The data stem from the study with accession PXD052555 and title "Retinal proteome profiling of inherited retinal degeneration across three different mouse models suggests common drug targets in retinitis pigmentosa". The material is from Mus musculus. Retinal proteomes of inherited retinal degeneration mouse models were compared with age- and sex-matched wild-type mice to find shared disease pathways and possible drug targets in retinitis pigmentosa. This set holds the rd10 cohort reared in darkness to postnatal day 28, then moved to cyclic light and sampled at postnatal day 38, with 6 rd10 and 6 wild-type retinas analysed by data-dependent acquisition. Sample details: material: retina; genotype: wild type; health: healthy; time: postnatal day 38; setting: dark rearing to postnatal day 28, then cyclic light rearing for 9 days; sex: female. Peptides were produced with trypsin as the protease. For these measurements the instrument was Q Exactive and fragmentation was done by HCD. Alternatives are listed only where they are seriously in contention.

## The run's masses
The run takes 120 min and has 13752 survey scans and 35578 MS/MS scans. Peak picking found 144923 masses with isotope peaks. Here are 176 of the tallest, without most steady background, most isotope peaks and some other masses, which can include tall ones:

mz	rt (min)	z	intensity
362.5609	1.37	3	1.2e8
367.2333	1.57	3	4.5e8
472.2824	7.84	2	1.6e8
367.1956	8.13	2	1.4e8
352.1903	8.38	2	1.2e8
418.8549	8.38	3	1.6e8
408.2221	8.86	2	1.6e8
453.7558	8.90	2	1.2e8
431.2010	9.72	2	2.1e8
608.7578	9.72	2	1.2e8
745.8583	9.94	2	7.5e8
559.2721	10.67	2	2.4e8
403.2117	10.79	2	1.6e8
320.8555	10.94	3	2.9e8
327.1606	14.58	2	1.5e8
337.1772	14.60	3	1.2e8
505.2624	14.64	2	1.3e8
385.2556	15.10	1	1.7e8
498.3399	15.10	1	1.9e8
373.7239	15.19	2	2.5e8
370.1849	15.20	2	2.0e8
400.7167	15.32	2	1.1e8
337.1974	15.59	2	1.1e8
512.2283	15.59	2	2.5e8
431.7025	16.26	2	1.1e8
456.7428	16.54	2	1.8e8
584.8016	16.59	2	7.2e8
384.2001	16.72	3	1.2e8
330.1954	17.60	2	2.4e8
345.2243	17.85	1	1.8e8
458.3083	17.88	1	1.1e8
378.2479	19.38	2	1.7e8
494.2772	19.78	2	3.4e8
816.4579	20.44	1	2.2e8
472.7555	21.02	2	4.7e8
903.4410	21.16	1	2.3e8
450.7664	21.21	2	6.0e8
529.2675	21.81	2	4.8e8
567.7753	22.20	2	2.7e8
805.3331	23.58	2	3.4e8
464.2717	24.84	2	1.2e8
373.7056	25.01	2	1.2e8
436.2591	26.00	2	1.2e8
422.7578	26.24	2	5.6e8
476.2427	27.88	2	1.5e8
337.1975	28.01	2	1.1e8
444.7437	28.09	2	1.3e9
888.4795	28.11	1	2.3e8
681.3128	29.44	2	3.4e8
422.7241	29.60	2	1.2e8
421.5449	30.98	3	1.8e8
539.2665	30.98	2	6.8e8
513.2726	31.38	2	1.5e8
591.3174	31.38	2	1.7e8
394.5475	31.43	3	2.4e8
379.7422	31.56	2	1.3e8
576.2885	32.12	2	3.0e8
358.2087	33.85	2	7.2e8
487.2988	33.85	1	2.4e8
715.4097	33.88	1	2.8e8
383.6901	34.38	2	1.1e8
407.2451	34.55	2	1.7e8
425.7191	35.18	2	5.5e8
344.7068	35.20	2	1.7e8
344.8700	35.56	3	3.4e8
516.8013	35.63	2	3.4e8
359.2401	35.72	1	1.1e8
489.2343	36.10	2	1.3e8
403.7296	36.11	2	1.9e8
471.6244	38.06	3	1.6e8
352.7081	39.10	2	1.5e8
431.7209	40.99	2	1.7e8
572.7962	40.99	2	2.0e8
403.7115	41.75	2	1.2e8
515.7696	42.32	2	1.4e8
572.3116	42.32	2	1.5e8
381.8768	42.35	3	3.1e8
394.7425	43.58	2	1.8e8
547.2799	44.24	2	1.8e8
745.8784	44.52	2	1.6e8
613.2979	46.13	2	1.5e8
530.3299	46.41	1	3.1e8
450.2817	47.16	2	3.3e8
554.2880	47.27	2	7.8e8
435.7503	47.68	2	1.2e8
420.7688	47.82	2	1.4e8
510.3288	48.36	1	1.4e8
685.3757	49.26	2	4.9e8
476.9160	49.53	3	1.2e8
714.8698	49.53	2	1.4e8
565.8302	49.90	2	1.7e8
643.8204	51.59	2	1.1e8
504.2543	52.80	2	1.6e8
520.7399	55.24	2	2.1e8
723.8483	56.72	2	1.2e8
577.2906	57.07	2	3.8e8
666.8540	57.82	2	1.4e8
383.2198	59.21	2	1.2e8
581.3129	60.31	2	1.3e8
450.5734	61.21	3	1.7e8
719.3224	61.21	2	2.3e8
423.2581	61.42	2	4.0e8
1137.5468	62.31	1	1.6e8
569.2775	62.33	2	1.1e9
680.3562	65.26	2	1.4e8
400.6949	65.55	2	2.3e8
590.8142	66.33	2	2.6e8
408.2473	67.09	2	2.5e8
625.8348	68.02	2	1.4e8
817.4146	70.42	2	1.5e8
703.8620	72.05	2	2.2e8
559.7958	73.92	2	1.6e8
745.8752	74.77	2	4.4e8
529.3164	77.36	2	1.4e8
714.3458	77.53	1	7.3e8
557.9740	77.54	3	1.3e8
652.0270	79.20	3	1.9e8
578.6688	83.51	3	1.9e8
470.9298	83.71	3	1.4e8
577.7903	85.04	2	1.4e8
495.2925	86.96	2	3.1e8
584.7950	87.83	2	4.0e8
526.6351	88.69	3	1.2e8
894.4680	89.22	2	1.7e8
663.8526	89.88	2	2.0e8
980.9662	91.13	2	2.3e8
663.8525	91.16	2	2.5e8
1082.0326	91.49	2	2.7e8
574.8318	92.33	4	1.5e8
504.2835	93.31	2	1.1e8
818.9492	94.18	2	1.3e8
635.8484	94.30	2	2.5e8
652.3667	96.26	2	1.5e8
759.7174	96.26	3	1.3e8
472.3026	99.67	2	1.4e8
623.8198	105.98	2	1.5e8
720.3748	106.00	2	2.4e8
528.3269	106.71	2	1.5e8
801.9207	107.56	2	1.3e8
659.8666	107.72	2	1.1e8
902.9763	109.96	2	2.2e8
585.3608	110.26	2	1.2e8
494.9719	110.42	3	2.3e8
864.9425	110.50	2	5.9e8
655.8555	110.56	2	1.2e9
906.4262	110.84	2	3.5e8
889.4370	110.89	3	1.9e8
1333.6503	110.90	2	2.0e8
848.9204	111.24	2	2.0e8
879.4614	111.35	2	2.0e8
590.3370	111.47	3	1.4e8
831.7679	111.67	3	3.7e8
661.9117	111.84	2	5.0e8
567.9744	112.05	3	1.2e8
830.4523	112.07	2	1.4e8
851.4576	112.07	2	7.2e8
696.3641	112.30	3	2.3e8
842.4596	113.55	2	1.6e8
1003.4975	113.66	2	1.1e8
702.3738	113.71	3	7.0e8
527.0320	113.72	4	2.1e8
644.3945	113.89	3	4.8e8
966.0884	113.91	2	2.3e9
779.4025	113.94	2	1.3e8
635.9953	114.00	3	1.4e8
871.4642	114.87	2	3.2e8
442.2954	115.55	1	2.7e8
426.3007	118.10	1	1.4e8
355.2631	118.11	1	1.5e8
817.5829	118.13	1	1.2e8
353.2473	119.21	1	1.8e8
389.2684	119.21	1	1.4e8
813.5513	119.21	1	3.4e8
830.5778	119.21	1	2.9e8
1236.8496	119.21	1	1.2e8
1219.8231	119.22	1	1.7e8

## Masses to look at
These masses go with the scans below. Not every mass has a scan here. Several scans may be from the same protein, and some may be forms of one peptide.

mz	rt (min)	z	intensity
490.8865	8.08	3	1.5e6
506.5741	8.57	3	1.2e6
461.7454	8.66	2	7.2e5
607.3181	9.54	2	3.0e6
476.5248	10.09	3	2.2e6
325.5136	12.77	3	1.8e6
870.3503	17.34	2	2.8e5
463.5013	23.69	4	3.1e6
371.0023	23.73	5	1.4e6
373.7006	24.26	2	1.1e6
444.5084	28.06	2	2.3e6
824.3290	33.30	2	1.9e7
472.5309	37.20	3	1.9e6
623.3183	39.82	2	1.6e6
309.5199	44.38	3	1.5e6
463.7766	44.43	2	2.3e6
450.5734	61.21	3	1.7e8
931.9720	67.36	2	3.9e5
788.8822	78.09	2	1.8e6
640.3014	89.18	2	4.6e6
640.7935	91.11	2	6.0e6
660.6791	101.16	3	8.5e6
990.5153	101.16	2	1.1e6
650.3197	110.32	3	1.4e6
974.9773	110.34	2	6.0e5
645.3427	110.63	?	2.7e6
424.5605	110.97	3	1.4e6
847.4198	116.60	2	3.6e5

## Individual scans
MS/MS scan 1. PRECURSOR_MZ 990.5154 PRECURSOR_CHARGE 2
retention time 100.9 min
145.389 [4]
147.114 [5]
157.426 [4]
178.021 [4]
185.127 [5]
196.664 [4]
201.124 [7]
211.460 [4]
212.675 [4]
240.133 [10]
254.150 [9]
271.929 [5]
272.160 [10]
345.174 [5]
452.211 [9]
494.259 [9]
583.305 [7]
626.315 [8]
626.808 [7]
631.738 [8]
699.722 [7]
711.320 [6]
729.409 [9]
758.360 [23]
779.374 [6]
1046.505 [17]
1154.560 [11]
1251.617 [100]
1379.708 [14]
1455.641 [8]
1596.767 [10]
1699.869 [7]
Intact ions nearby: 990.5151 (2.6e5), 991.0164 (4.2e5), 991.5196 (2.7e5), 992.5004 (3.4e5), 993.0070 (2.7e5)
Ions assigned: 758.360 [y5] | 1154.560 [y9] | 1251.617 [y10] | 626.315 [y10++] | 1379.708 [y11] | 185.127 [b2] | 272.160 [b3] | 729.409 [b7] | 254.150 [b3-H2O] | 583.305 [b6-H2O] | 201.124 [internal SL] | 345.174 [internal SEK] | 494.259 [internal PPAID]
Hits: {"LASLSEKPPAIDWAYYR": "90%"}
From: ATP synthase peripheral stalk subunit d, mitochondrial (Atp5pd, Q9DCX2)

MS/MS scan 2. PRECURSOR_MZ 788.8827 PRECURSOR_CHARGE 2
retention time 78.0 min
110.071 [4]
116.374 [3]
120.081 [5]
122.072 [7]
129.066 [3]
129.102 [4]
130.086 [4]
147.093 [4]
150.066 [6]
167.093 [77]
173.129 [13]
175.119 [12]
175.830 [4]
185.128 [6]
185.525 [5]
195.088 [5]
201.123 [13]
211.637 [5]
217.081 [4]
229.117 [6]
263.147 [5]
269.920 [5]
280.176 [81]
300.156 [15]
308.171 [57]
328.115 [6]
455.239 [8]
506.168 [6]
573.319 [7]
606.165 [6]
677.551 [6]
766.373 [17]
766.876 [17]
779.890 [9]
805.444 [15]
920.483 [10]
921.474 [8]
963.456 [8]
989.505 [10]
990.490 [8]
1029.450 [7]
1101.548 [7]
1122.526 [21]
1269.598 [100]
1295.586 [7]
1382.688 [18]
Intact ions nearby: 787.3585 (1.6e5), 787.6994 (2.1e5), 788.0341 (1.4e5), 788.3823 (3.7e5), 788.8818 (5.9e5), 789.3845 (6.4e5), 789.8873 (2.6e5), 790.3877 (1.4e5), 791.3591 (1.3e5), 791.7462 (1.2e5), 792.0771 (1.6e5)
Ions assigned: 175.119 [y1] | 805.444 [y7] | 920.483 [y8] | 1122.526 [y10] | 1269.598 [y11] | 1382.688 [y12] | 195.088 [b1] | 308.171 [b2] | 455.239 [b3] | 167.093 [a1] | 280.176 [a2] | 779.890 [p-H2O++] | 217.081 [internal SE] | 110.071 [imm(H)] | 120.081 [imm(F)]
Hits: {"(cam)-HIFSDDSSELTIR": "50%", "H(cam)IFSDDSSELTIR": "40%"}
The doubt is over which residue is modified.
From: Neural cell adhesion molecule 1 (Ncam1, P13595)

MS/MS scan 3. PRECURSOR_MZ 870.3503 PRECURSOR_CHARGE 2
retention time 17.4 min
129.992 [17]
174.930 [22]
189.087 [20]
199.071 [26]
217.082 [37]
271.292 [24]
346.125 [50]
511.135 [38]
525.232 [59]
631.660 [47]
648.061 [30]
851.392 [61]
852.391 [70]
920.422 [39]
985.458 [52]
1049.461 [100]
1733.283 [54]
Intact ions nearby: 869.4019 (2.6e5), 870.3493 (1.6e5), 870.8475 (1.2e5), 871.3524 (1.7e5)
Ions assigned: 1049.461 [y9] | 525.232 [y9++] | 217.082 [b2] | 346.125 [b3] | 985.458 [y9-CH4SO] | 199.071 [b2-H2O] | 189.087 [a2]
Hits: {"SEESEEPM(ox)ETDQNAK": "60%"}
From: Heat shock 70 kDa protein 4 (Hspa4, Q61316), if the peptide is right

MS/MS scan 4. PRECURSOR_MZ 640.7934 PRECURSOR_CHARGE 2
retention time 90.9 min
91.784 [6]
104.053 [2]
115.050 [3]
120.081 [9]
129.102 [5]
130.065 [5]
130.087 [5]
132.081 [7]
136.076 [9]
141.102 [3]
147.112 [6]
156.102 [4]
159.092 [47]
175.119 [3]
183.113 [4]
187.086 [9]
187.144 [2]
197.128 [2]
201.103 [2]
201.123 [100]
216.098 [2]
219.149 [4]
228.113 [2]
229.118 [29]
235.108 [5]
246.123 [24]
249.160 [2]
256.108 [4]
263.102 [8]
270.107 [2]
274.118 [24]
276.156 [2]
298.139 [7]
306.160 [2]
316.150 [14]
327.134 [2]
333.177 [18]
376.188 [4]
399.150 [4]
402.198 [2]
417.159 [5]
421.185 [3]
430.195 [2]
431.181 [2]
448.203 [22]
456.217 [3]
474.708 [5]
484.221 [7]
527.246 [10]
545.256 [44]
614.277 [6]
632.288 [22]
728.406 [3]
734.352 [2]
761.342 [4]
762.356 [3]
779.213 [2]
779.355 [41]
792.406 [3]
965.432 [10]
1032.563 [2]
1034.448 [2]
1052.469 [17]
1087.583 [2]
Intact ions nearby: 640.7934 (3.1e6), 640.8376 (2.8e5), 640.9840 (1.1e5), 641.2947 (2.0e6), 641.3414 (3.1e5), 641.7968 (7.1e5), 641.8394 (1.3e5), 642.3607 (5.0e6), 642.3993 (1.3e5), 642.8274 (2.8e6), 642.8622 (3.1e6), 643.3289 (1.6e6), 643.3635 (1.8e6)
Ions assigned: 147.112 [y1] | 276.156 [y2] | 333.177 [y3] | 448.203 [y4] | 545.256 [y5] | 632.288 [y6] | 779.355 [y7] | 965.432 [y8] | 1052.469 [y9] | 229.118 [b2] | 316.150 [b3] | 129.102 [y1-H2O] | 130.087 [y1-NH3] | 430.195 [y4-H2O] | 431.181 [y4-NH3] | 527.246 [y5-H2O] | 614.277 [y6-H2O] | 761.342 [y7-H2O] | 474.708 [y8-NH3++] | 1034.448 [y9-H2O] | 298.139 [b3-H2O] | 484.221 [b4-H2O] | 201.123 [a2] | 235.108 [internal FS] | 246.123 [internal SW-CO] | 256.108 [internal SW-H2O] | 270.107 [internal PN(deam)G] | 274.118 [internal SW] | 399.150 [internal PN(deam)GE] | 421.185 [internal SWF] | 120.081 [imm(F)] | 159.092 [imm(W)]
Hits: {"DISWFSPN(deam)GEK": "99%"}
From: Neural cell adhesion molecule 1 (Ncam1, P13595)

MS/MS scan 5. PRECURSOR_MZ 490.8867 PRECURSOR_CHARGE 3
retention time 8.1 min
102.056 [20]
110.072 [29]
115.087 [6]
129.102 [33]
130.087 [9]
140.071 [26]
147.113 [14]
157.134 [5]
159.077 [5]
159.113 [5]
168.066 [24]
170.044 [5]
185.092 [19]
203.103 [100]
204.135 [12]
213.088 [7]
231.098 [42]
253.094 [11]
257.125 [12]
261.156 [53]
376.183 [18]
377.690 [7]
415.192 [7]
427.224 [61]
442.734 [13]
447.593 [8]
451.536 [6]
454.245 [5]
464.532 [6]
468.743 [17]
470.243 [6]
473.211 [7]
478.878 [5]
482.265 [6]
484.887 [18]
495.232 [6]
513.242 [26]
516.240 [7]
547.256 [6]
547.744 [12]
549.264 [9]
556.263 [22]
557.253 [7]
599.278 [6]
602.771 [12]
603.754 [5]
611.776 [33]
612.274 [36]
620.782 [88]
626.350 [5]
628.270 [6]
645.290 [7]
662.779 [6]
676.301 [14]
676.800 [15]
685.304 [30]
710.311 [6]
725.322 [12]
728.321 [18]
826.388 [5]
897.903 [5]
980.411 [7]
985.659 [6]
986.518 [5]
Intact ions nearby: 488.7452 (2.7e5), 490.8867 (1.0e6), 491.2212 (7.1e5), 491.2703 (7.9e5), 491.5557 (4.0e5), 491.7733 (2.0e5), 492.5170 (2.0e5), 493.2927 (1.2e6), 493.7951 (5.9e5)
Ions assigned: 147.113 [y1] | 204.135 [y2] | 261.156 [y3] | 376.183 [y4] | 513.242 [y5] | 257.125 [y5++] | 628.270 [y6] | 725.322 [y7] | 556.263 [y10++] | 620.782 [y11++] | 685.304 [y12++] | 231.098 [b2] | 645.290 [b5] | 662.779 [b12++] | 129.102 [y1-H2O] | 130.087 [y1-NH3] | 495.232 [y5-H2O] | 547.256 [y10-H2O++] | 547.744 [y10-NH3++] | 611.776 [y11-H2O++] | 612.274 [y11-NH3++] | 676.301 [y12-H2O++] | 213.088 [b2-H2O] | 728.321 [b6-H2O] | 203.103 [a2] | 484.887 [p-H2O+++] | 253.094 [internal N(deam)H] | 415.192 [internal EER] | 516.240 [internal EERT] | 102.056 [imm(E)] | 110.072 [imm(H)] | 676.800 [y12-H2O++ isotope]
Hits: {"TEEERTPN(deam)HDGGK": "99%"}
From: Neural cell adhesion molecule 1 (Ncam1, P13595)

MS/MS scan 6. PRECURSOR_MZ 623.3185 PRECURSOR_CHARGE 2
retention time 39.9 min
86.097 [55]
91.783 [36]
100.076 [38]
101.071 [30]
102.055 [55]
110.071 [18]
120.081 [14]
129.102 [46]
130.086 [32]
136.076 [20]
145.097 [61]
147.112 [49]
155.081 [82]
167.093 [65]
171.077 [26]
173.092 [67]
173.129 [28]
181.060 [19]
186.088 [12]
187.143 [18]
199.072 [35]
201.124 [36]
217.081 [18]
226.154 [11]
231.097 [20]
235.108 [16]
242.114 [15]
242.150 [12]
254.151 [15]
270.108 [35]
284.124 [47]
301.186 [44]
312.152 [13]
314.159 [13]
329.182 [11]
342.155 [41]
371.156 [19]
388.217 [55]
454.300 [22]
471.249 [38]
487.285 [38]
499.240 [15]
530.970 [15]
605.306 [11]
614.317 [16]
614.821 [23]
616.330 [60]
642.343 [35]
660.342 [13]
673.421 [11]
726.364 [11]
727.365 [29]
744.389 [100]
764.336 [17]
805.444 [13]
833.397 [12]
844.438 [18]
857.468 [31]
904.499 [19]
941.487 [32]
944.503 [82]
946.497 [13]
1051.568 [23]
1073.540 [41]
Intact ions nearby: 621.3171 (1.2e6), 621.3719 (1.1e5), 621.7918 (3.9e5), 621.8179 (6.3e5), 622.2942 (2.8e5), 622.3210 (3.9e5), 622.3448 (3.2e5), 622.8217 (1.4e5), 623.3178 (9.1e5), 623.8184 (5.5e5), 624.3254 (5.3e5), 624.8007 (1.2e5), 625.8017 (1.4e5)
Ions assigned: 147.112 [y1] | 301.186 [y3] | 388.217 [y4] | 487.285 [y5] | 616.330 [y6] | 744.389 [y7] | 857.468 [y8] | 944.503 [y9] | 1073.540 [y10] | 173.092 [b2] | 129.102 [y1-H2O] | 130.086 [y1-NH3] | 226.154 [y2-H2O] | 727.365 [y7-NH3] | 155.081 [b2-H2O] | 284.124 [b3-H2O] | 371.156 [b4-H2O] | 145.097 [a2] | 614.317 [p-H2O++] | 173.129 [internal SL-CO] | 199.072 [internal ES-H2O] | 201.124 [internal SL] | 217.081 [internal ES] | 231.097 [internal TE] | 242.114 [internal SGP] | 242.150 [internal LQ] | 329.182 [internal SLQ] | 86.097 [imm(L/I)] | 101.071 [imm(Q)] | 102.055 [imm(E)] | 614.821 [p-H2O++ isotope]
Hits: {"ATESLQEVSGPK": "99%"}
From: Oxidation resistance protein 1 (Oxr1, Q4KMM3)

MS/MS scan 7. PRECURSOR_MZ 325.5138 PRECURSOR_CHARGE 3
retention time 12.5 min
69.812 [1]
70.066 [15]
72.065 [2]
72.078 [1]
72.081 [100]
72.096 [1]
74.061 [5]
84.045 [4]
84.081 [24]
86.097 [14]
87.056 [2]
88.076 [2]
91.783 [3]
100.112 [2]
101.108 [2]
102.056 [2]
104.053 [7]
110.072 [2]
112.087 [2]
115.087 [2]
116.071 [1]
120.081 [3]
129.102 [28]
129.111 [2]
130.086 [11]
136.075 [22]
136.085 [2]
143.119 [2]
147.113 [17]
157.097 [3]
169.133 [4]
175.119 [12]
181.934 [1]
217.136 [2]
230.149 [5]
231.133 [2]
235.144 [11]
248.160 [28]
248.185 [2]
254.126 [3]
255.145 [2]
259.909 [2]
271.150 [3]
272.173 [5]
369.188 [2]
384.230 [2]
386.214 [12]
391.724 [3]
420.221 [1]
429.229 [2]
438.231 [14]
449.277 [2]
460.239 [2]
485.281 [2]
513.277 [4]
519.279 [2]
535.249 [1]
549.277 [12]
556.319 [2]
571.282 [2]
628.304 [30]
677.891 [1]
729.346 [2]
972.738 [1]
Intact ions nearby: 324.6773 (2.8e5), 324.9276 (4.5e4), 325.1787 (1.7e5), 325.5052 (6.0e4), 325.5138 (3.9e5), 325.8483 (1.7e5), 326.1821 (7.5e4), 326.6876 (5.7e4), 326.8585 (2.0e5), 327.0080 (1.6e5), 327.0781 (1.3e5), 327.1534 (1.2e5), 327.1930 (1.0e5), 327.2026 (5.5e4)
Ions assigned: 147.113 [y1] | 74.061 [y1++] | 248.160 [y2] | 438.231 [y8++] | 157.097 [b2] | 130.086 [y1-NH3] | 230.149 [y2-H2O] | 231.133 [y2-NH3] | 116.071 [y2-NH3++] | 429.229 [y8-H2O++] | 129.102 [a2] | 271.150 [internal GGR] | 72.081 [imm(V)] | 84.045 [imm(E-H2O)] | 84.081 [imm(K-NH3)] | 86.097 [imm(L/I)] | 101.108 [imm(K)] | 102.056 [imm(E)] | 112.087 [imm(R-NH3)]
Hits: {"VGGRLEDTK": "95%"}
From: T-complex protein 1 subunit epsilon (Cct5, P80316)

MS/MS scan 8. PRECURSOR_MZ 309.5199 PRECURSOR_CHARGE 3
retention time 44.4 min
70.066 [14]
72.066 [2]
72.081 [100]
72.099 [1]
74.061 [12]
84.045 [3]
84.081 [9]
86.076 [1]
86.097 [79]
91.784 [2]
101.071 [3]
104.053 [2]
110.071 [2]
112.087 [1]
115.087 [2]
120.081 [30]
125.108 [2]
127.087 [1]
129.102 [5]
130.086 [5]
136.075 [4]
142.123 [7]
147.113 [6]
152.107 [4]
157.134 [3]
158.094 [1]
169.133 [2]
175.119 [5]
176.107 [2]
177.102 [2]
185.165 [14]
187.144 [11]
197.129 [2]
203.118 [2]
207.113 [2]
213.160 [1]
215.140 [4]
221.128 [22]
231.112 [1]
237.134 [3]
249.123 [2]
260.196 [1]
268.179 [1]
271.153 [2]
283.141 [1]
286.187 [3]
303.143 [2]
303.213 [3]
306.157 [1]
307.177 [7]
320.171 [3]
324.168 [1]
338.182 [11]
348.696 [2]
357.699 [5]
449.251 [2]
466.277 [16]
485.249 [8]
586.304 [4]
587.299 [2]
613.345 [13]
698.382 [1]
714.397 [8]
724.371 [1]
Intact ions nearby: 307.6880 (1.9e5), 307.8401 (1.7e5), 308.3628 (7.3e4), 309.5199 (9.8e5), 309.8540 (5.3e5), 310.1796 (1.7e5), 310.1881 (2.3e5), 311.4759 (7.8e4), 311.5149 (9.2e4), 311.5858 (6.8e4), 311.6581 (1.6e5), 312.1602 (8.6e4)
Ions assigned: 147.113 [y1] | 74.061 [y1++] | 303.213 [y2] | 466.277 [y3] | 613.345 [y4] | 307.177 [y4++] | 714.397 [y5] | 357.699 [y5++] | 213.160 [b2] | 129.102 [y1-H2O] | 130.086 [y1-NH3] | 286.187 [y2-NH3] | 449.251 [y3-NH3] | 348.696 [y5-H2O++] | 185.165 [a2] | 187.144 [internal LT-CO] | 197.129 [internal LT-H2O] | 215.140 [internal LT] | 221.128 [internal TF-CO] | 231.112 [internal TF-H2O] | 249.123 [internal TF] | 320.171 [internal YR] | 72.081 [imm(V)] | 84.081 [imm(K-NH3)] | 86.097 [imm(L/I)] | 112.087 [imm(R-NH3)] | 120.081 [imm(F)] | 136.075 [imm(Y)]
Hits: {"VLTFYRK": "99%"}
From: Heat shock 70 kDa protein 4 (Hspa4, Q61316)

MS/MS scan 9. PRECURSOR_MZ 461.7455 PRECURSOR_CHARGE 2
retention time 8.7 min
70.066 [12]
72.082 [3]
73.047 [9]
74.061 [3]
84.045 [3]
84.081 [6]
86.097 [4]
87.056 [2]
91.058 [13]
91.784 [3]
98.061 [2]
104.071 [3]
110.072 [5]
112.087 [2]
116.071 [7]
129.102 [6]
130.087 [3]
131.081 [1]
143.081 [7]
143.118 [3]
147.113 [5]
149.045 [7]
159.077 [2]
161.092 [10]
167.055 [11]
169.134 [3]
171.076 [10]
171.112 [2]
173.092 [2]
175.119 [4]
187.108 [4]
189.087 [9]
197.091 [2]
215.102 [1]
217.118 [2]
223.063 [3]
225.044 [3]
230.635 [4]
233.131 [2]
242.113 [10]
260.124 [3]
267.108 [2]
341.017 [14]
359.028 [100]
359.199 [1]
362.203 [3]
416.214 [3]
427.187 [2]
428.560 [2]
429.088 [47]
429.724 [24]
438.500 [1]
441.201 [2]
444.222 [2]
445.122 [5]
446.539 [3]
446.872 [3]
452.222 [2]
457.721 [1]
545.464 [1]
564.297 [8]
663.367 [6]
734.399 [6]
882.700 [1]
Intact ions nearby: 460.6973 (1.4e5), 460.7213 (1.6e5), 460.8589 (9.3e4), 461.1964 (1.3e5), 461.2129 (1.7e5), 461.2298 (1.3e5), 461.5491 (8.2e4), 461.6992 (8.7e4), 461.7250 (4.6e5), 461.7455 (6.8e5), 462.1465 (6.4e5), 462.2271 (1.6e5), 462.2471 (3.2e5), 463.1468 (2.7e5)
Ions assigned: 147.113 [y1] | 362.203 [y4] | 564.297 [y6] | 663.367 [y7] | 734.399 [y8] | 189.087 [b2] | 260.124 [b3] | 129.102 [y1-H2O] | 130.087 [y1-NH3] | 171.076 [b2-H2O] | 242.113 [b3-H2O] | 161.092 [a2] | 72.082 [imm(V)] | 74.061 [imm(T)] | 84.081 [imm(K-NH3)]
Hits: {"STAVTTGSAK": "99%"}
From: RNA-binding protein Raly (Raly, Q64012)

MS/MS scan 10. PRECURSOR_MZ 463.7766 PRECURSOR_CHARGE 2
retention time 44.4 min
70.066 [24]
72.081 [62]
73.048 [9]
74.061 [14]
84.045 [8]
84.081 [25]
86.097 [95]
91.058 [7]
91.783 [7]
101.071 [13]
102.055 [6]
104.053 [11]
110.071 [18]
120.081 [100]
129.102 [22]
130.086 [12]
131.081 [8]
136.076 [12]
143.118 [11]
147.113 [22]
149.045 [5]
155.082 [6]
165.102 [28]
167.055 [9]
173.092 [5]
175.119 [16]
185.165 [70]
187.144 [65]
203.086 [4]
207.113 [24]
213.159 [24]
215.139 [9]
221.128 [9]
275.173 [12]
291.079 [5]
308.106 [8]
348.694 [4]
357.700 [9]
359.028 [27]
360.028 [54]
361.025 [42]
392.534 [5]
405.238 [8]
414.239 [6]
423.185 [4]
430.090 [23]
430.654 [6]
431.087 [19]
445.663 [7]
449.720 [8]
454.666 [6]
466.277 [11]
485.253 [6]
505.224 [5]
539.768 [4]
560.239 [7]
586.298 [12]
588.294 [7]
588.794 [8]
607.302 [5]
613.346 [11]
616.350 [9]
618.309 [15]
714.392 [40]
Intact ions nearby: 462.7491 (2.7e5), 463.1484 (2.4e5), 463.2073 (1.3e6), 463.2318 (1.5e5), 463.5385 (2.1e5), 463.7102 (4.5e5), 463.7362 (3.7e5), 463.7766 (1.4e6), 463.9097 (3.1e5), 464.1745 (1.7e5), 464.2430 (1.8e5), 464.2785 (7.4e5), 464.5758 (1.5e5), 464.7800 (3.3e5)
Same neutral mass as scan 8, in a different charge state and at about the same time. Recurring here: scan 8's b2, y1, y3, y4, y5 and y5++.
Ions assigned: 147.113 [y1] | 466.277 [y3] | 613.346 [y4] | 714.392 [y5] | 357.700 [y5++] | 414.239 [y6++] | 213.159 [b2] | 129.102 [y1-H2O] | 130.086 [y1-NH3] | 348.694 [y5-H2O++] | 405.238 [y6-H2O++] | 185.165 [a2] | 187.144 [internal LT-CO] | 215.139 [internal LT] | 72.081 [imm(V)] | 74.061 [imm(T)] | 84.081 [imm(K-NH3)] | 86.097 [imm(L/I)] | 120.081 [imm(F)] | 136.076 [imm(Y)]
Hits: {"VLTFYRK": "95%"}
From: Heat shock 70 kDa protein 4 (Hspa4, Q61316)

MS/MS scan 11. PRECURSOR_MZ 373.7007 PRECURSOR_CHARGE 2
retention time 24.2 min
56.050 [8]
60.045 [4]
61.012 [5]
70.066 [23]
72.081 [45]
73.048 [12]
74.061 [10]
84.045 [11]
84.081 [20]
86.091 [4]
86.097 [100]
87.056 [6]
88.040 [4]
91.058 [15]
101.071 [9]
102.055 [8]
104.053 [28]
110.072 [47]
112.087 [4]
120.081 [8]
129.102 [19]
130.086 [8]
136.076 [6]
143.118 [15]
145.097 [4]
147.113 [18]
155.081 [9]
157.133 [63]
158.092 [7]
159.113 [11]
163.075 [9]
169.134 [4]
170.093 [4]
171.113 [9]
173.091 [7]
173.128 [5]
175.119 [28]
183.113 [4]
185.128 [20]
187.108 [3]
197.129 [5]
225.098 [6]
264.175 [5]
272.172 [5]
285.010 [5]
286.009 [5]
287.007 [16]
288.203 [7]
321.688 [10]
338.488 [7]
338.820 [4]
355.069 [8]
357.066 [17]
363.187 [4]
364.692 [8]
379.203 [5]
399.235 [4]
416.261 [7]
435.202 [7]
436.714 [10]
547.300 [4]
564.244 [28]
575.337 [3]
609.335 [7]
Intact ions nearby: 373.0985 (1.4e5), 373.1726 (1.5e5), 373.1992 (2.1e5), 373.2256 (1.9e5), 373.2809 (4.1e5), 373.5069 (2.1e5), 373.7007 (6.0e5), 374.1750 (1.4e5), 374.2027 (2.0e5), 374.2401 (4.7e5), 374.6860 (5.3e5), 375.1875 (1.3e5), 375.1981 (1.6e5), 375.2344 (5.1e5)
Ions assigned: no ion series assigned
Hits: no confident match

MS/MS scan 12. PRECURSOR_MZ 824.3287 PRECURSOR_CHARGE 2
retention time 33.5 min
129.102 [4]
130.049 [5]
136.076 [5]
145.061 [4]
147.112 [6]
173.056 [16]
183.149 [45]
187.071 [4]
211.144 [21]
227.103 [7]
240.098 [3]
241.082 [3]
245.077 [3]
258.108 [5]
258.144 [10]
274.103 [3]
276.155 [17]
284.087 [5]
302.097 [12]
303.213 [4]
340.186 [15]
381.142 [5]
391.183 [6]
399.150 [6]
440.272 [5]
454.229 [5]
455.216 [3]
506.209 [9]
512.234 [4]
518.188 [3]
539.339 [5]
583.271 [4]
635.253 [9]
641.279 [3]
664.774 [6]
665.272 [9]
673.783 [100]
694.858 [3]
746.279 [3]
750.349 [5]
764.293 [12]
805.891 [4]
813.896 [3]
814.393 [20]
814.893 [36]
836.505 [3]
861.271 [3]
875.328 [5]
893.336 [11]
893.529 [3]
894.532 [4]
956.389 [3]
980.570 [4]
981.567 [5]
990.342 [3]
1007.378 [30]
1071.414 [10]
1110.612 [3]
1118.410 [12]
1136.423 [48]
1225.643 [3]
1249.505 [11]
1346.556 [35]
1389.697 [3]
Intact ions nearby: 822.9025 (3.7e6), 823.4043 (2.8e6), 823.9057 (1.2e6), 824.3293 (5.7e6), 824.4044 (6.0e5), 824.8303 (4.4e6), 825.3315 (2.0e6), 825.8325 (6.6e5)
Ions assigned: 147.112 [y1] | 276.155 [y2] | 391.183 [y3] | 506.209 [y4] | 635.253 [y5] | 764.293 [y6] | 893.336 [y7] | 1007.378 [y8] | 1136.423 [y9] | 1249.505 [y10] | 1346.556 [y11] | 673.783 [y11++] | 173.056 [b2] | 302.097 [b3] | 399.150 [b4] | 512.234 [b5] | 641.279 [b6] | 129.102 [y1-H2O] | 258.144 [y2-H2O] | 746.279 [y6-H2O] | 875.328 [y7-H2O] | 1118.410 [y9-H2O] | 664.774 [y11-H2O++] | 665.272 [y11-NH3++] | 284.087 [b3-H2O] | 381.142 [b4-H2O] | 145.061 [a2] | 274.103 [a3] | 183.149 [internal PI-CO] | 187.071 [internal GE] | 211.144 [internal PI] | 227.103 [internal EP] | 245.077 [internal ED] | 340.186 [internal EPI] | 454.229 [internal PIEN] | 583.271 [internal PIENE]
Hits: {"DGEPIENEEEDDEK": "99%"}
From: Neural cell adhesion molecule 1 (Ncam1, P13595)

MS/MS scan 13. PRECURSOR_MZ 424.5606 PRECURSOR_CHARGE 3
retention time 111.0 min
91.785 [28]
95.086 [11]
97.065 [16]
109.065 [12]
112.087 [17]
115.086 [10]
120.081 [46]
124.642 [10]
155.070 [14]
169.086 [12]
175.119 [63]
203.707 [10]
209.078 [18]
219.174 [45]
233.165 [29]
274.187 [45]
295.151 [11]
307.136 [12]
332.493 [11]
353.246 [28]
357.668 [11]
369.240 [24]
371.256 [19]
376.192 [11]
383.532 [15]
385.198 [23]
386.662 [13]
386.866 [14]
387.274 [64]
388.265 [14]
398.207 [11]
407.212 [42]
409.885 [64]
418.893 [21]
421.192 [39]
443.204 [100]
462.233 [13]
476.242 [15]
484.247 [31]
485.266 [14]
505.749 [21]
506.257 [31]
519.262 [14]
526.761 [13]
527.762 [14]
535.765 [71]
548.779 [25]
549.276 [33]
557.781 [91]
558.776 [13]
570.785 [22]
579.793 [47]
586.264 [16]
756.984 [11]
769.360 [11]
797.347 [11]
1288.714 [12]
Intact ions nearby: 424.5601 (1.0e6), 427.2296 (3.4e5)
Ions assigned: no ion series assigned
Hits: none found

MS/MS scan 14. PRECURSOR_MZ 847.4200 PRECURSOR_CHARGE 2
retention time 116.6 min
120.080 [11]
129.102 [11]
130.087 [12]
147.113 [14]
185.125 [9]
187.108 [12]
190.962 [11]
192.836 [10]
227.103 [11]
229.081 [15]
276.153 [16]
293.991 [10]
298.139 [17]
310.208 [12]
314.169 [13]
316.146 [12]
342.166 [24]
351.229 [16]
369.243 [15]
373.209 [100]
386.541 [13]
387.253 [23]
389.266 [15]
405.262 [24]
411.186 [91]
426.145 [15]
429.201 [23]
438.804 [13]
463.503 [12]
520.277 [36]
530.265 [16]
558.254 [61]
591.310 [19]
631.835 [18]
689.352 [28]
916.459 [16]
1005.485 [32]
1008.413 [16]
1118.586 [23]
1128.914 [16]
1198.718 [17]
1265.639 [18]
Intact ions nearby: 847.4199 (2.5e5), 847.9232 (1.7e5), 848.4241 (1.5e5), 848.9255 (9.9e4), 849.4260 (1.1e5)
Ions assigned: 147.113 [y1] | 276.153 [y2] | 373.209 [y3] | 520.277 [y4] | 591.310 [y5] | 1005.485 [y9] | 1118.586 [y10] | 1265.639 [y11] | 229.081 [b2] | 342.166 [b3] | 429.201 [b4] | 689.352 [b6] | 129.102 [y1-H2O] | 130.087 [y1-NH3] | 411.186 [b4-H2O] | 558.254 [b5-H2O] | 314.169 [a3] | 227.103 [internal PE] | 120.080 [imm(F)]
Hits: {"(ac)-ADLSFIEDAVAFPEK": "99%"}
From: Carbonic anhydrase-related protein (Ca8, P28651)

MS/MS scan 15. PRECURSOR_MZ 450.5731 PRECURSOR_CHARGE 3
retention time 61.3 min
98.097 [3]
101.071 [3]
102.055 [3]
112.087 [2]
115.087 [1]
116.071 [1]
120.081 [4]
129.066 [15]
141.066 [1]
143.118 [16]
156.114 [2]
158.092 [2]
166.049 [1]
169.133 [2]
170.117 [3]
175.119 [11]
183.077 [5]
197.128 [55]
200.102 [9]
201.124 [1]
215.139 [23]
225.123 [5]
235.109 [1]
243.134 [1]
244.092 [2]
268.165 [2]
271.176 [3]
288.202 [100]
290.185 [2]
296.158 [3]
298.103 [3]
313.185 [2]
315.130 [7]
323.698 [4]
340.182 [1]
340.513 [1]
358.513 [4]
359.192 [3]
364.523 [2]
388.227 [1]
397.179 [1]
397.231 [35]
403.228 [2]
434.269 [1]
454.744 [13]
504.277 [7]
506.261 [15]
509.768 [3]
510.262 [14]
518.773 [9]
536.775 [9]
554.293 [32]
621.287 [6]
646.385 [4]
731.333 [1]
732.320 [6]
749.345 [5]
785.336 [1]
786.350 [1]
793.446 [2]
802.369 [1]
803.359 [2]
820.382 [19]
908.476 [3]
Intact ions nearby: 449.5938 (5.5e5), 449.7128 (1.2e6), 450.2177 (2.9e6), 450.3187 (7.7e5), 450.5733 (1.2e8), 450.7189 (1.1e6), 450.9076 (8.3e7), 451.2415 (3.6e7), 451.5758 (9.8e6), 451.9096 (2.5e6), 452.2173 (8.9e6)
Ions assigned: no ion series assigned
Hits: unknown

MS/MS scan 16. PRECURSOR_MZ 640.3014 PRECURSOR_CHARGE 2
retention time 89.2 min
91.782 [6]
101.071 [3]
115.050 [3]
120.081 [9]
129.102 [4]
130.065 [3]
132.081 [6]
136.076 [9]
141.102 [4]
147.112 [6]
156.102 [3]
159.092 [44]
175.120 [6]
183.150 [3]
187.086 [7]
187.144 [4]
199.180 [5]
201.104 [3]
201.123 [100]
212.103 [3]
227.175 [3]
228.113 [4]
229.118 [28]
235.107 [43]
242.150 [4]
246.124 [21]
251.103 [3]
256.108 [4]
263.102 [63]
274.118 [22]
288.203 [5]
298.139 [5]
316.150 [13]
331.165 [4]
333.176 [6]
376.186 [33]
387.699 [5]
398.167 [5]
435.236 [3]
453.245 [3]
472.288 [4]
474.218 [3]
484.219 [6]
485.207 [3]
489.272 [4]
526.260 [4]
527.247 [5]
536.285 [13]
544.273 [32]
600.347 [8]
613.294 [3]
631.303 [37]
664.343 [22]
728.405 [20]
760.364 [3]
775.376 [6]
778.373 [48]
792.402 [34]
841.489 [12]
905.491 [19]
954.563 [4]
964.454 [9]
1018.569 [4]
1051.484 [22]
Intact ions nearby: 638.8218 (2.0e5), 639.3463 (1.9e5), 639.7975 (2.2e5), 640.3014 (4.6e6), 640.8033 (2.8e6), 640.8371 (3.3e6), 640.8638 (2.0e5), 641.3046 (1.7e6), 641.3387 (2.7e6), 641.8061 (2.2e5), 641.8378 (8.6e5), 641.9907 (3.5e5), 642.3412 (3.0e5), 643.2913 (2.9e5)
Relative to scan 4, this peptide measures about 0.98 Da lighter. The peaks in common include scan 4's b2, b3, y1 and y3. Shifted by that mass: that scan's y5 to 544.273, y6 to 631.303, y7 to 778.373, y8 to 964.454, y9 to 1051.484.
Ions assigned: 147.112 [y1] | 333.176 [y3] | 544.273 [y5] | 631.303 [y6] | 778.373 [y7] | 964.454 [y8] | 1051.484 [y9] | 229.118 [b2] | 316.150 [b3] | 129.102 [y1-H2O] | 526.260 [y5-H2O] | 527.247 [y5-NH3] | 613.294 [y6-H2O] | 760.364 [y7-H2O] | 474.218 [y8-NH3++] | 298.139 [b3-H2O] | 484.219 [b4-H2O] | 201.123 [a2] | 212.103 [internal PN] | 235.107 [internal FS] | 246.124 [internal SW-CO] | 256.108 [internal SW-H2O] | 274.118 [internal SW] | 398.167 [internal PNGE] | 120.081 [imm(F)] | 159.092 [imm(W)]
Hits: {"DISWFSPNGEK": "99%"}
From: Neural cell adhesion molecule 1 (Ncam1, P13595)
Probable co-eluting peptide: DFLLQQTM(ox)LR/2 at m/z 640.84, with 175.120 [y1] | 263.102 [b2] | 288.203 [y2] | 376.186 [b3] | 435.236 [y3] | 489.272 [b4] | 536.285 [y4] | 664.343 [y5] | 792.402 [y6] | 905.491 [y7] | 1018.569 [y8]

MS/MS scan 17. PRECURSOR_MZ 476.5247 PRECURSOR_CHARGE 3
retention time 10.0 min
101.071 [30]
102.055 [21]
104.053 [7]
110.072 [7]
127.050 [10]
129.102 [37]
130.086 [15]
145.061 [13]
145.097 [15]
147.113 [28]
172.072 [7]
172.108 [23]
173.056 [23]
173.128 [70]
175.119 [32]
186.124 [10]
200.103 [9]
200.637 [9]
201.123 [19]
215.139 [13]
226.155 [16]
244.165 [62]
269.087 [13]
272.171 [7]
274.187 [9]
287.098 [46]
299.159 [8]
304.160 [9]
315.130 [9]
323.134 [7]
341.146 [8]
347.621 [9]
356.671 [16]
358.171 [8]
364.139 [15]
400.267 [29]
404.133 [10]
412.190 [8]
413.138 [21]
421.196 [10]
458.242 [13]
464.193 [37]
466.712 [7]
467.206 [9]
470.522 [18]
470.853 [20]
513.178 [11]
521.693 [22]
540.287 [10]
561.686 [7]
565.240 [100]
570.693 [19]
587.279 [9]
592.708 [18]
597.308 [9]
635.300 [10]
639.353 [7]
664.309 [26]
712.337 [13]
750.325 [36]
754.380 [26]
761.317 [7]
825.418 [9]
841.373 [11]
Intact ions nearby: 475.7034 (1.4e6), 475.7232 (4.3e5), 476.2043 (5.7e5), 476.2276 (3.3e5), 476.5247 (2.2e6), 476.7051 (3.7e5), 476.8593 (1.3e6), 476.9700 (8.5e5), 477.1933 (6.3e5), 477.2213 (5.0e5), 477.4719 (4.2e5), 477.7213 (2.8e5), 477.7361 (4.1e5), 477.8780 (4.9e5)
Ions assigned: 147.113 [y1] | 244.165 [y2] | 587.279 [b5] | 592.708 [b10++] | 129.102 [y1-H2O] | 130.086 [y1-NH3] | 226.155 [y2-H2O] | 470.522 [p-H2O+++] | 470.853 [p-NH3+++] | 102.055 [imm(E)]
Hits: {"RTAEEEDEADPK and a calcium ion in place of two protons (+37.947 Da), position not fixed by the fragments": "40%"}
From: Ptms protein (Ptms, Q66JR8), if the peptide is right

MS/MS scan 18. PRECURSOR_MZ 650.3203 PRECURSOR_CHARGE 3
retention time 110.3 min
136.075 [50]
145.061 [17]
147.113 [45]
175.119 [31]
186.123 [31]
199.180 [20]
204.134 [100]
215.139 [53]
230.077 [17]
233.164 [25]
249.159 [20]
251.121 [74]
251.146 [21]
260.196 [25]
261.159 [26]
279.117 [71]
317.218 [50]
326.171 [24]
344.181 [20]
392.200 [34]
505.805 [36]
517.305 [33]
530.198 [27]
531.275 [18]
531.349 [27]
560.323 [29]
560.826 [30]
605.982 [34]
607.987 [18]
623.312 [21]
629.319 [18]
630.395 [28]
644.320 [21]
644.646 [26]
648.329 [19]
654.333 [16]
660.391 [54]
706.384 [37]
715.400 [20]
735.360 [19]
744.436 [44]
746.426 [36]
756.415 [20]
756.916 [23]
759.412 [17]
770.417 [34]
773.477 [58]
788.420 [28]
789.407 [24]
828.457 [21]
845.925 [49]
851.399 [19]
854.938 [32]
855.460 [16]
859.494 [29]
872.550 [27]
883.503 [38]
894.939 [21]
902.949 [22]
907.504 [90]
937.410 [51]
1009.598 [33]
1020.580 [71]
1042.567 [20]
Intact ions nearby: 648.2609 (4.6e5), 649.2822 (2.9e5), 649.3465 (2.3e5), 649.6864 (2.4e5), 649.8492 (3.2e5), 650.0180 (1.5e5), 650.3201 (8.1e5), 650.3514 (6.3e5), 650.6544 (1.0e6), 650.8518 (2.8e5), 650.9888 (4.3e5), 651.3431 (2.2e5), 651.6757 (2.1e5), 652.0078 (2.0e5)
Ions assigned: 147.113 [y1] | 204.134 [y2] | 317.218 [y3] | 531.349 [y5] | 660.391 [y6] | 773.477 [y7] | 872.550 [y8] | 1009.598 [y9] | 788.420 [y13++] | 845.925 [y14++] | 902.949 [y15++] | 145.061 [b2] | 186.123 [y2-H2O] | 560.826 [y10-NH3++] | 706.384 [y12-NH3++] | 756.415 [y13-CH4SO++] | 530.198 [b9-H2O++] | 644.320 [p-H2O+++] | 644.646 [p-NH3+++] | 326.171 [internal IET-H2O] | 344.181 [internal IET] | 136.075 [imm(Y)] | 756.916 [y13-CH4SO++ isotope]
Hits: {"GSNDM(ox)QYQHVIETLIGK": "99%"}
From: T-complex protein 1 subunit epsilon (Cct5, P80316)

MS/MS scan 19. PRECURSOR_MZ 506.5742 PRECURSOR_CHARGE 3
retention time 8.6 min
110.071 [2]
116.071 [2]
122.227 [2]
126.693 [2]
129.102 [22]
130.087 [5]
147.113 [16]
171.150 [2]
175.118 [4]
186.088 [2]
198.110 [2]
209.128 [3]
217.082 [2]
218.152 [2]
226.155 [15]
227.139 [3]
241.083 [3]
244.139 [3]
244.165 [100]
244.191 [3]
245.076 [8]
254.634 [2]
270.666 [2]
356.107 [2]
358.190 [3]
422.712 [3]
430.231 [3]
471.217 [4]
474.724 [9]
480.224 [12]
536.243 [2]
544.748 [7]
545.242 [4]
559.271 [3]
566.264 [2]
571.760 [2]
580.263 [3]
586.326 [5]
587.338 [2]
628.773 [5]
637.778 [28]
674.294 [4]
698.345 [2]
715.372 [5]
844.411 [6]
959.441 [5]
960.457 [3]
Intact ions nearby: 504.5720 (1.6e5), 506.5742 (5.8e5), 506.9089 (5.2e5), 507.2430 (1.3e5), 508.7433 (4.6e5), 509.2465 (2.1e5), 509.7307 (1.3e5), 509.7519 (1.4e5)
Ions assigned: 147.113 [y1] | 244.165 [y2] | 430.231 [y4] | 559.271 [y5] | 674.294 [y6] | 586.326 [b5] | 715.372 [b6] | 358.190 [b6++] | 844.411 [b7] | 422.712 [b7++] | 959.441 [b8] | 480.224 [b8++] | 544.748 [b9++] | 580.263 [b10++] | 637.778 [b11++] | 129.102 [y1-H2O] | 130.087 [y1-NH3] | 226.155 [y2-H2O] | 227.139 [y2-NH3] | 698.345 [b6-NH3] | 471.217 [b8-H2O++] | 628.773 [b11-H2O++] | 217.082 [internal ED-CO] | 245.076 [internal ED]
Hits: {"KRTAEEEDEADPK": "99%"}
From: Ptms protein (Ptms, Q66JR8)

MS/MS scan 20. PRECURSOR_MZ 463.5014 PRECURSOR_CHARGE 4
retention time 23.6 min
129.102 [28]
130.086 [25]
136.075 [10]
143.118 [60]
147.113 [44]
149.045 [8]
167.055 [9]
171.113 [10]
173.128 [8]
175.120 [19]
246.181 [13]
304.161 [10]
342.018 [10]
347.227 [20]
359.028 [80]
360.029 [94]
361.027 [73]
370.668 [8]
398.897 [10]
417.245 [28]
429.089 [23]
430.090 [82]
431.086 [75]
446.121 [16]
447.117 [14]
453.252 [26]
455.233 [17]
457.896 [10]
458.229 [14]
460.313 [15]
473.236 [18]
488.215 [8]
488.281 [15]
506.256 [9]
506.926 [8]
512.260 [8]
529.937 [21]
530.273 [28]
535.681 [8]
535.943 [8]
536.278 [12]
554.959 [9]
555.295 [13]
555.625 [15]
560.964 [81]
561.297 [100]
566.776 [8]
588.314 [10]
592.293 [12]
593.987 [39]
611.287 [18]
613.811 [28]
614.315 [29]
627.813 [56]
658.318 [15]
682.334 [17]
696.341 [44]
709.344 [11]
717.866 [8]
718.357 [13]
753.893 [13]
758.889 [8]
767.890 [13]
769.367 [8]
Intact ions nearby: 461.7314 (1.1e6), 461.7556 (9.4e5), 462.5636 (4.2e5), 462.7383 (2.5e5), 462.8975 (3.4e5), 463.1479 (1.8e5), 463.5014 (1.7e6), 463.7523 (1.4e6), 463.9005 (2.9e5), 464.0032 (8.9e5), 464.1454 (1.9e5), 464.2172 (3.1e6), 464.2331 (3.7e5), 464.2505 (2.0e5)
Ions assigned: 147.113 [y1] | 246.181 [y2] | 347.227 [y3] | 460.313 [y4] | 560.964 [y15+++] | 593.987 [y16+++] | 171.113 [b2] | 658.318 [b6] | 592.293 [b11++] | 627.813 [b12++] | 696.341 [b13++] | 535.943 [b15+++] | 129.102 [y1-H2O] | 130.086 [y1-NH3] | 506.256 [b9-H2O++] | 143.118 [a2] | 536.278 [b15+++ isotope] | 561.297 [y15+++ isotope]
Hits: {"AVSREDSQRPGAHLTVK": "99%"}
From: Heterogeneous nuclear ribonucleoprotein A1 (Hnrnpa1, P49312)

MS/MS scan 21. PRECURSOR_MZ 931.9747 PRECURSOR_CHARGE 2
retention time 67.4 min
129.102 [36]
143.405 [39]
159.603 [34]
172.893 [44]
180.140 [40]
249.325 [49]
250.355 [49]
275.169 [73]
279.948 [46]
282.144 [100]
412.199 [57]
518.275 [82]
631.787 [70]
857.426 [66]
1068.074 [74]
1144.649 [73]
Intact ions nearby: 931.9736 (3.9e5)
Ions assigned: no ion series assigned
Hits: no reliable match

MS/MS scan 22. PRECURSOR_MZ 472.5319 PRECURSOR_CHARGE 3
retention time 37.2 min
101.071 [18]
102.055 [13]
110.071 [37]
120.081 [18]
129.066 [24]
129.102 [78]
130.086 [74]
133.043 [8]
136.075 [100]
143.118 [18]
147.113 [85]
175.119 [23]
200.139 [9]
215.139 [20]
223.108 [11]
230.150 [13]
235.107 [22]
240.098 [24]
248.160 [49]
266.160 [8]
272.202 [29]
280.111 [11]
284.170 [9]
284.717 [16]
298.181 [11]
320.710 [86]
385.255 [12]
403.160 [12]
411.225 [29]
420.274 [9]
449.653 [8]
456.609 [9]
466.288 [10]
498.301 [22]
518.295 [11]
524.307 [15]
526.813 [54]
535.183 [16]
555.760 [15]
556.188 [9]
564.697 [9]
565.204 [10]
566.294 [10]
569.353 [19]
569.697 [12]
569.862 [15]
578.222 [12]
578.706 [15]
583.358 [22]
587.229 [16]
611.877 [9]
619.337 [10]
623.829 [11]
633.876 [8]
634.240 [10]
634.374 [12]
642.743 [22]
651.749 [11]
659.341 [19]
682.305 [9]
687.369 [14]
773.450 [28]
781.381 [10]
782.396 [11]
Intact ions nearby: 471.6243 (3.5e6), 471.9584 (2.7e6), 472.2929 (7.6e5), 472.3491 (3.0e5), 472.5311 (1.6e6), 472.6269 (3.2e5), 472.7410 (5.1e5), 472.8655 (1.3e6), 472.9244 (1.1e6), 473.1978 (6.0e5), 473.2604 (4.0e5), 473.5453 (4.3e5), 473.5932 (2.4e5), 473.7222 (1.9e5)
Ions assigned: 147.113 [y1] | 518.295 [y5] | 587.229 [y11++] | 651.749 [y12++] | 129.102 [y1-H2O] | 130.086 [y1-NH3] | 578.222 [y11-H2O++] | 578.706 [y11-NH3++] | 642.743 [y12-H2O++] | 215.139 [a2] | 101.071 [imm(Q)] | 102.055 [imm(E)]
Hits: {"LEGQMGEDGNSIK, carrying a calcium ion in place of two protons (+37.947 Da) at an undetermined site": "40%"}
From: Neural cell adhesion molecule 1 (Ncam1, P13595), if the peptide is right

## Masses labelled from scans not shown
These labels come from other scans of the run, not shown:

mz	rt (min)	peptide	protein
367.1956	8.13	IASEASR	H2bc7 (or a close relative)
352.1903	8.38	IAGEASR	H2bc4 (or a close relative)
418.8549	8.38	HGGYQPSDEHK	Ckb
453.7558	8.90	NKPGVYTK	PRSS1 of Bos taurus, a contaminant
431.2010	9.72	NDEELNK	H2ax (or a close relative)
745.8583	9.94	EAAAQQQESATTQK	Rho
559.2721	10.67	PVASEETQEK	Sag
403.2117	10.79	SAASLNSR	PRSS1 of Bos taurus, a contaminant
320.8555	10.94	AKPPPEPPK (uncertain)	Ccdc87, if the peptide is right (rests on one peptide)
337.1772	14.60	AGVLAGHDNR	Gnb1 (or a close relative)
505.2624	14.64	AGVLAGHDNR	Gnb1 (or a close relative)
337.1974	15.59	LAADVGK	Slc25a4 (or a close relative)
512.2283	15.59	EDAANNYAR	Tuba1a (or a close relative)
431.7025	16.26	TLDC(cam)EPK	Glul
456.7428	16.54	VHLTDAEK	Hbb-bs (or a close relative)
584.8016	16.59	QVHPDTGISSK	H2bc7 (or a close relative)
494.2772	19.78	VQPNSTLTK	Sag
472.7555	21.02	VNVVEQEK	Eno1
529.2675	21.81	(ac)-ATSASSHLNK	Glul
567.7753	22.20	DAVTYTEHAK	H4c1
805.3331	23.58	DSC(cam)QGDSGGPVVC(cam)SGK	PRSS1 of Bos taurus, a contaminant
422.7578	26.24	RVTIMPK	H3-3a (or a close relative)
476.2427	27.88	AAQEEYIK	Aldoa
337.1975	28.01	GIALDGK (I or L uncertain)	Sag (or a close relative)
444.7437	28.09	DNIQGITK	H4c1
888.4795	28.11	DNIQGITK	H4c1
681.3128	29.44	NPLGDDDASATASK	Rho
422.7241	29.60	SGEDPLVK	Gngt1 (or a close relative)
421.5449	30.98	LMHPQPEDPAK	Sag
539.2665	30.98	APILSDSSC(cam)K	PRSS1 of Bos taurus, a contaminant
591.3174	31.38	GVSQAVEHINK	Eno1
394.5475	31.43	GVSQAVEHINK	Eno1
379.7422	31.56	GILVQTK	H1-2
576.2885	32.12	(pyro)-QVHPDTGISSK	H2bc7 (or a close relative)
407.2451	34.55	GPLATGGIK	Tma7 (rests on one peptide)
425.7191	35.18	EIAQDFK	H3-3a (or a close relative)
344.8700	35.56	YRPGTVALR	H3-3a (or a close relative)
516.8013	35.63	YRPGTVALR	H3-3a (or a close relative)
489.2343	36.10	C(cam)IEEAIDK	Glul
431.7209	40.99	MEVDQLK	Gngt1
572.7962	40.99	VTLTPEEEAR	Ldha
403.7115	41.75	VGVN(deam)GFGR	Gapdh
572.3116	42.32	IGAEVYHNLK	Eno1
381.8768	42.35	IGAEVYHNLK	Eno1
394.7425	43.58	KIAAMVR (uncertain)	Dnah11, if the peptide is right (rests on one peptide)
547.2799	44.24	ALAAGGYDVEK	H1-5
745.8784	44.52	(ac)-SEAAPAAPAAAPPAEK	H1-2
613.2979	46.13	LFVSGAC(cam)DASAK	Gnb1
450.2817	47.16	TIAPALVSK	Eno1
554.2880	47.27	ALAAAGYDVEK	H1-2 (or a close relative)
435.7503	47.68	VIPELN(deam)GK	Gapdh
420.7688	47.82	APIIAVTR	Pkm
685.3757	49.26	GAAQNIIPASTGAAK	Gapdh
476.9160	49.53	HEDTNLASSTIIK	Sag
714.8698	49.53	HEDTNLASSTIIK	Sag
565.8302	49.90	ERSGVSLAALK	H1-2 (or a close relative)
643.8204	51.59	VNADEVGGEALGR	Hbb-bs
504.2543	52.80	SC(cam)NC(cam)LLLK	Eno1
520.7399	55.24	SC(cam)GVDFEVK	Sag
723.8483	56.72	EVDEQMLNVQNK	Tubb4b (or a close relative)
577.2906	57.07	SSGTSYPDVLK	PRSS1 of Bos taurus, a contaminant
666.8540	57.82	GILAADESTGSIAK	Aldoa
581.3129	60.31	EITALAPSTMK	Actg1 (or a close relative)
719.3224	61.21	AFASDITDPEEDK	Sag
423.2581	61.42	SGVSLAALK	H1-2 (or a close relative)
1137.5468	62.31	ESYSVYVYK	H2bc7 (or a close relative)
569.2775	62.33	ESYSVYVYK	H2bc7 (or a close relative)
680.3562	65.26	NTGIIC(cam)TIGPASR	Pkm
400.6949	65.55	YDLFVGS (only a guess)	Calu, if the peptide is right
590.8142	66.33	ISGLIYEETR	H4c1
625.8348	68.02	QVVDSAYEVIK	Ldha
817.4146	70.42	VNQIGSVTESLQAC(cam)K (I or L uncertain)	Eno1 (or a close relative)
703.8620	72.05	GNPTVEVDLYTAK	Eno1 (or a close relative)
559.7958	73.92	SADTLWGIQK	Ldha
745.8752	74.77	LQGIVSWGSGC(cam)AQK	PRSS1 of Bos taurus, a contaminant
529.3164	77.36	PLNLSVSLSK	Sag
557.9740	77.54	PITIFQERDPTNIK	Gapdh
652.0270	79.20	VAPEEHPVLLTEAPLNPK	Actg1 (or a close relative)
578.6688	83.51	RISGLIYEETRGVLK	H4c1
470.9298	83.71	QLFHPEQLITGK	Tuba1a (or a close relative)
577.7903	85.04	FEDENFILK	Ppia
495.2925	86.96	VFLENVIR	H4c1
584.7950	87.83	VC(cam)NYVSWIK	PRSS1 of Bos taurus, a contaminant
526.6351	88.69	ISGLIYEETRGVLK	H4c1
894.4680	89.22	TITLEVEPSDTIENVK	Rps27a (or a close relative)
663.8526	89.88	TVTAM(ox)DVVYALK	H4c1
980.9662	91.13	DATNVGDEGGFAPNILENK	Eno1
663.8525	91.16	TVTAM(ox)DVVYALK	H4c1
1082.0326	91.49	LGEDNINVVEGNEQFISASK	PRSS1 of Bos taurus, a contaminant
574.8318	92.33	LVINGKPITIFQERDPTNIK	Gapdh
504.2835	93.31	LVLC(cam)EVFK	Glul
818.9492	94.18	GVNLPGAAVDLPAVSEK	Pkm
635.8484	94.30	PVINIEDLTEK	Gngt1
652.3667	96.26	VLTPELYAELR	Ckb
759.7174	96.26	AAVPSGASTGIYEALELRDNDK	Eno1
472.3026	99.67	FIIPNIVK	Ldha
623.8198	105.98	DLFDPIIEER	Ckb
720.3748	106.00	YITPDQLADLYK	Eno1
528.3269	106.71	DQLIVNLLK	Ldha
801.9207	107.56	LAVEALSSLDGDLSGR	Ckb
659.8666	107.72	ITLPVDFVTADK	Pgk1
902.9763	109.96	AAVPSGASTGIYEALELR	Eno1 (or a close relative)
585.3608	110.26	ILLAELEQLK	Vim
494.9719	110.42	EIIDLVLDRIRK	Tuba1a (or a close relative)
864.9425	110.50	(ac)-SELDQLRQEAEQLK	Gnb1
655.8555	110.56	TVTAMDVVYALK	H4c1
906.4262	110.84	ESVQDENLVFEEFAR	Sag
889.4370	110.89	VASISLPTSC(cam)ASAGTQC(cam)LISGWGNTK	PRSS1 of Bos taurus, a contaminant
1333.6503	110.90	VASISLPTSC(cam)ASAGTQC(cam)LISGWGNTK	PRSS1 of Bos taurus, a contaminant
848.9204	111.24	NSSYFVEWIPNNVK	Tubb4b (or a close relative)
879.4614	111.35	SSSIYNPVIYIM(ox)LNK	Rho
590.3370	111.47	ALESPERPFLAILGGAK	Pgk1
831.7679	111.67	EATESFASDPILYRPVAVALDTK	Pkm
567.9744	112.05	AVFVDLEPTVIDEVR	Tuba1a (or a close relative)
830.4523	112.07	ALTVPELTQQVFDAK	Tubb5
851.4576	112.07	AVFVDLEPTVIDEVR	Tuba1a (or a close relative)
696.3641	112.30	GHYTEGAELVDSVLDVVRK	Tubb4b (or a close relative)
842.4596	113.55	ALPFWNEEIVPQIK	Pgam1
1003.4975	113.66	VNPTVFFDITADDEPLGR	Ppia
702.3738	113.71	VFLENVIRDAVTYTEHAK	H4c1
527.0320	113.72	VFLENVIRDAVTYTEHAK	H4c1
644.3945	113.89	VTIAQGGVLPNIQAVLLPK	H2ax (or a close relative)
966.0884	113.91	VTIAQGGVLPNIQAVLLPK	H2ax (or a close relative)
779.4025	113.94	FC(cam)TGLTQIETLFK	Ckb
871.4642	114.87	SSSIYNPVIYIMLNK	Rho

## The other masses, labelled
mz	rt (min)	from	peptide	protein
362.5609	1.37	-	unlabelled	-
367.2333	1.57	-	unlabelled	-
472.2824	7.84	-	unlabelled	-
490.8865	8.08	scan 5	TEEERTPN(deam)HDGGK	Ncam1
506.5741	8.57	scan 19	KRTAEEEDEADPK	Ptms
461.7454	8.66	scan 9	STAVTTGSAK	Raly
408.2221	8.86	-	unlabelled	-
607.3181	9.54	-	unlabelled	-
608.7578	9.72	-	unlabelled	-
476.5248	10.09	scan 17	RTAEEEDEADPK, carrying a calcium ion in place of two protons (+37.947 Da) at an undetermined site (only a guess)	Ptms, if the peptide is right
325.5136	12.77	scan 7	VGGRLEDTK	Cct5
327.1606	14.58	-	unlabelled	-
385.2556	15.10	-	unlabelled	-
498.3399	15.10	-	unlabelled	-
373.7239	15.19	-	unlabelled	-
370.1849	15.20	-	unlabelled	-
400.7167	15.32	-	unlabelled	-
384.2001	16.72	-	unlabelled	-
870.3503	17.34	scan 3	SEESEEPM(ox)ETDQNAK (uncertain)	Hspa4, if the peptide is right
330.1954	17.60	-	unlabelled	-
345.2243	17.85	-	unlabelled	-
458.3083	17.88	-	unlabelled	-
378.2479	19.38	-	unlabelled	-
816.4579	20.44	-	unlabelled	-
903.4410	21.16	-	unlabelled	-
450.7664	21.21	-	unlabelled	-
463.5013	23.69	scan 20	AVSREDSQRPGAHLTVK	Hnrnpa1
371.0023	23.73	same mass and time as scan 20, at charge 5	AVSREDSQRPGAHLTVK	Hnrnpa1
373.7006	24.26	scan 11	unlabelled	-
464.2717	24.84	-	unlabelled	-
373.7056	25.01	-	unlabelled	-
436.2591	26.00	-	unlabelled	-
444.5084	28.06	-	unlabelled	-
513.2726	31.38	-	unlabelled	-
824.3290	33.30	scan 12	DGEPIENEEEDDEK	Ncam1
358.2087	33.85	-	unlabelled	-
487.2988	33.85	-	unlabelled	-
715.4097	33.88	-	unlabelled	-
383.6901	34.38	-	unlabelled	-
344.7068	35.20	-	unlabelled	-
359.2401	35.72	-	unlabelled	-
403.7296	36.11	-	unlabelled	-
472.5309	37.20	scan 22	LEGQMGEDGNSIK, carrying a calcium ion in place of two protons (+37.947 Da) at an undetermined site (only a guess)	Ncam1, if the peptide is right
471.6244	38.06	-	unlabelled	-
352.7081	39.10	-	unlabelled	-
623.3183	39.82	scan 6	ATESLQEVSGPK	Oxr1
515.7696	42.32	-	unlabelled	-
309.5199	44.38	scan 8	VLTFYRK	Hspa4
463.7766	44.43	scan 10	VLTFYRK	Hspa4
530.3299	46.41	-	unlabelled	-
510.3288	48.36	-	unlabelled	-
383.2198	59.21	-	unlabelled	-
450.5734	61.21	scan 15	unlabelled	-
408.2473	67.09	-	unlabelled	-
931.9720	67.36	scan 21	unlabelled	-
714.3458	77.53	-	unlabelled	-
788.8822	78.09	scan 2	(cam)-HIFSDDSSELTIR (site uncertain)	Ncam1
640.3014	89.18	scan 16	DISWFSPNGEK	Ncam1
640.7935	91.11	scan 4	DISWFSPN(deam)GEK	Ncam1
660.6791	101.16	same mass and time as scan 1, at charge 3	LASLSEKPPAIDWAYYR	Atp5pd
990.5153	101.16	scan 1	LASLSEKPPAIDWAYYR	Atp5pd
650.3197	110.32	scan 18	GSNDM(ox)QYQHVIETLIGK	Cct5
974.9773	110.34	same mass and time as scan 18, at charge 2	GSNDM(ox)QYQHVIETLIGK	Cct5
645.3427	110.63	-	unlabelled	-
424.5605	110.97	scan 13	unlabelled	-
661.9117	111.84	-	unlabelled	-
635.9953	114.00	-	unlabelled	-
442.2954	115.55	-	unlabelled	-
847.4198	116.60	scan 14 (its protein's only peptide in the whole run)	(ac)-ADLSFIEDAVAFPEK	Ca8 (rests on one peptide)
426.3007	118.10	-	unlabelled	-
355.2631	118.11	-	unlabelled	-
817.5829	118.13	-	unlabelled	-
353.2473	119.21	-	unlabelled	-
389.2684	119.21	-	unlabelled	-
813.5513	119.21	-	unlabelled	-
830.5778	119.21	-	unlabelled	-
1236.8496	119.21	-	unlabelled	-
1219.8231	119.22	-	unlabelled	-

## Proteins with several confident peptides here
- Scans 2, 4, 5, 12 and 16: 4 peptides of Neural cell adhesion molecule 1 (Ncam1, P13595). These scans cover residues 51-61, 250-276 and 783-795 of its 1115 residues. Scan 22 may belong here too.
- Scans 7 and 18: 2 peptides of T-complex protein 1 subunit epsilon (Cct5, P80316). These scans cover residues 215-223 and 497-513 of its 541 residues.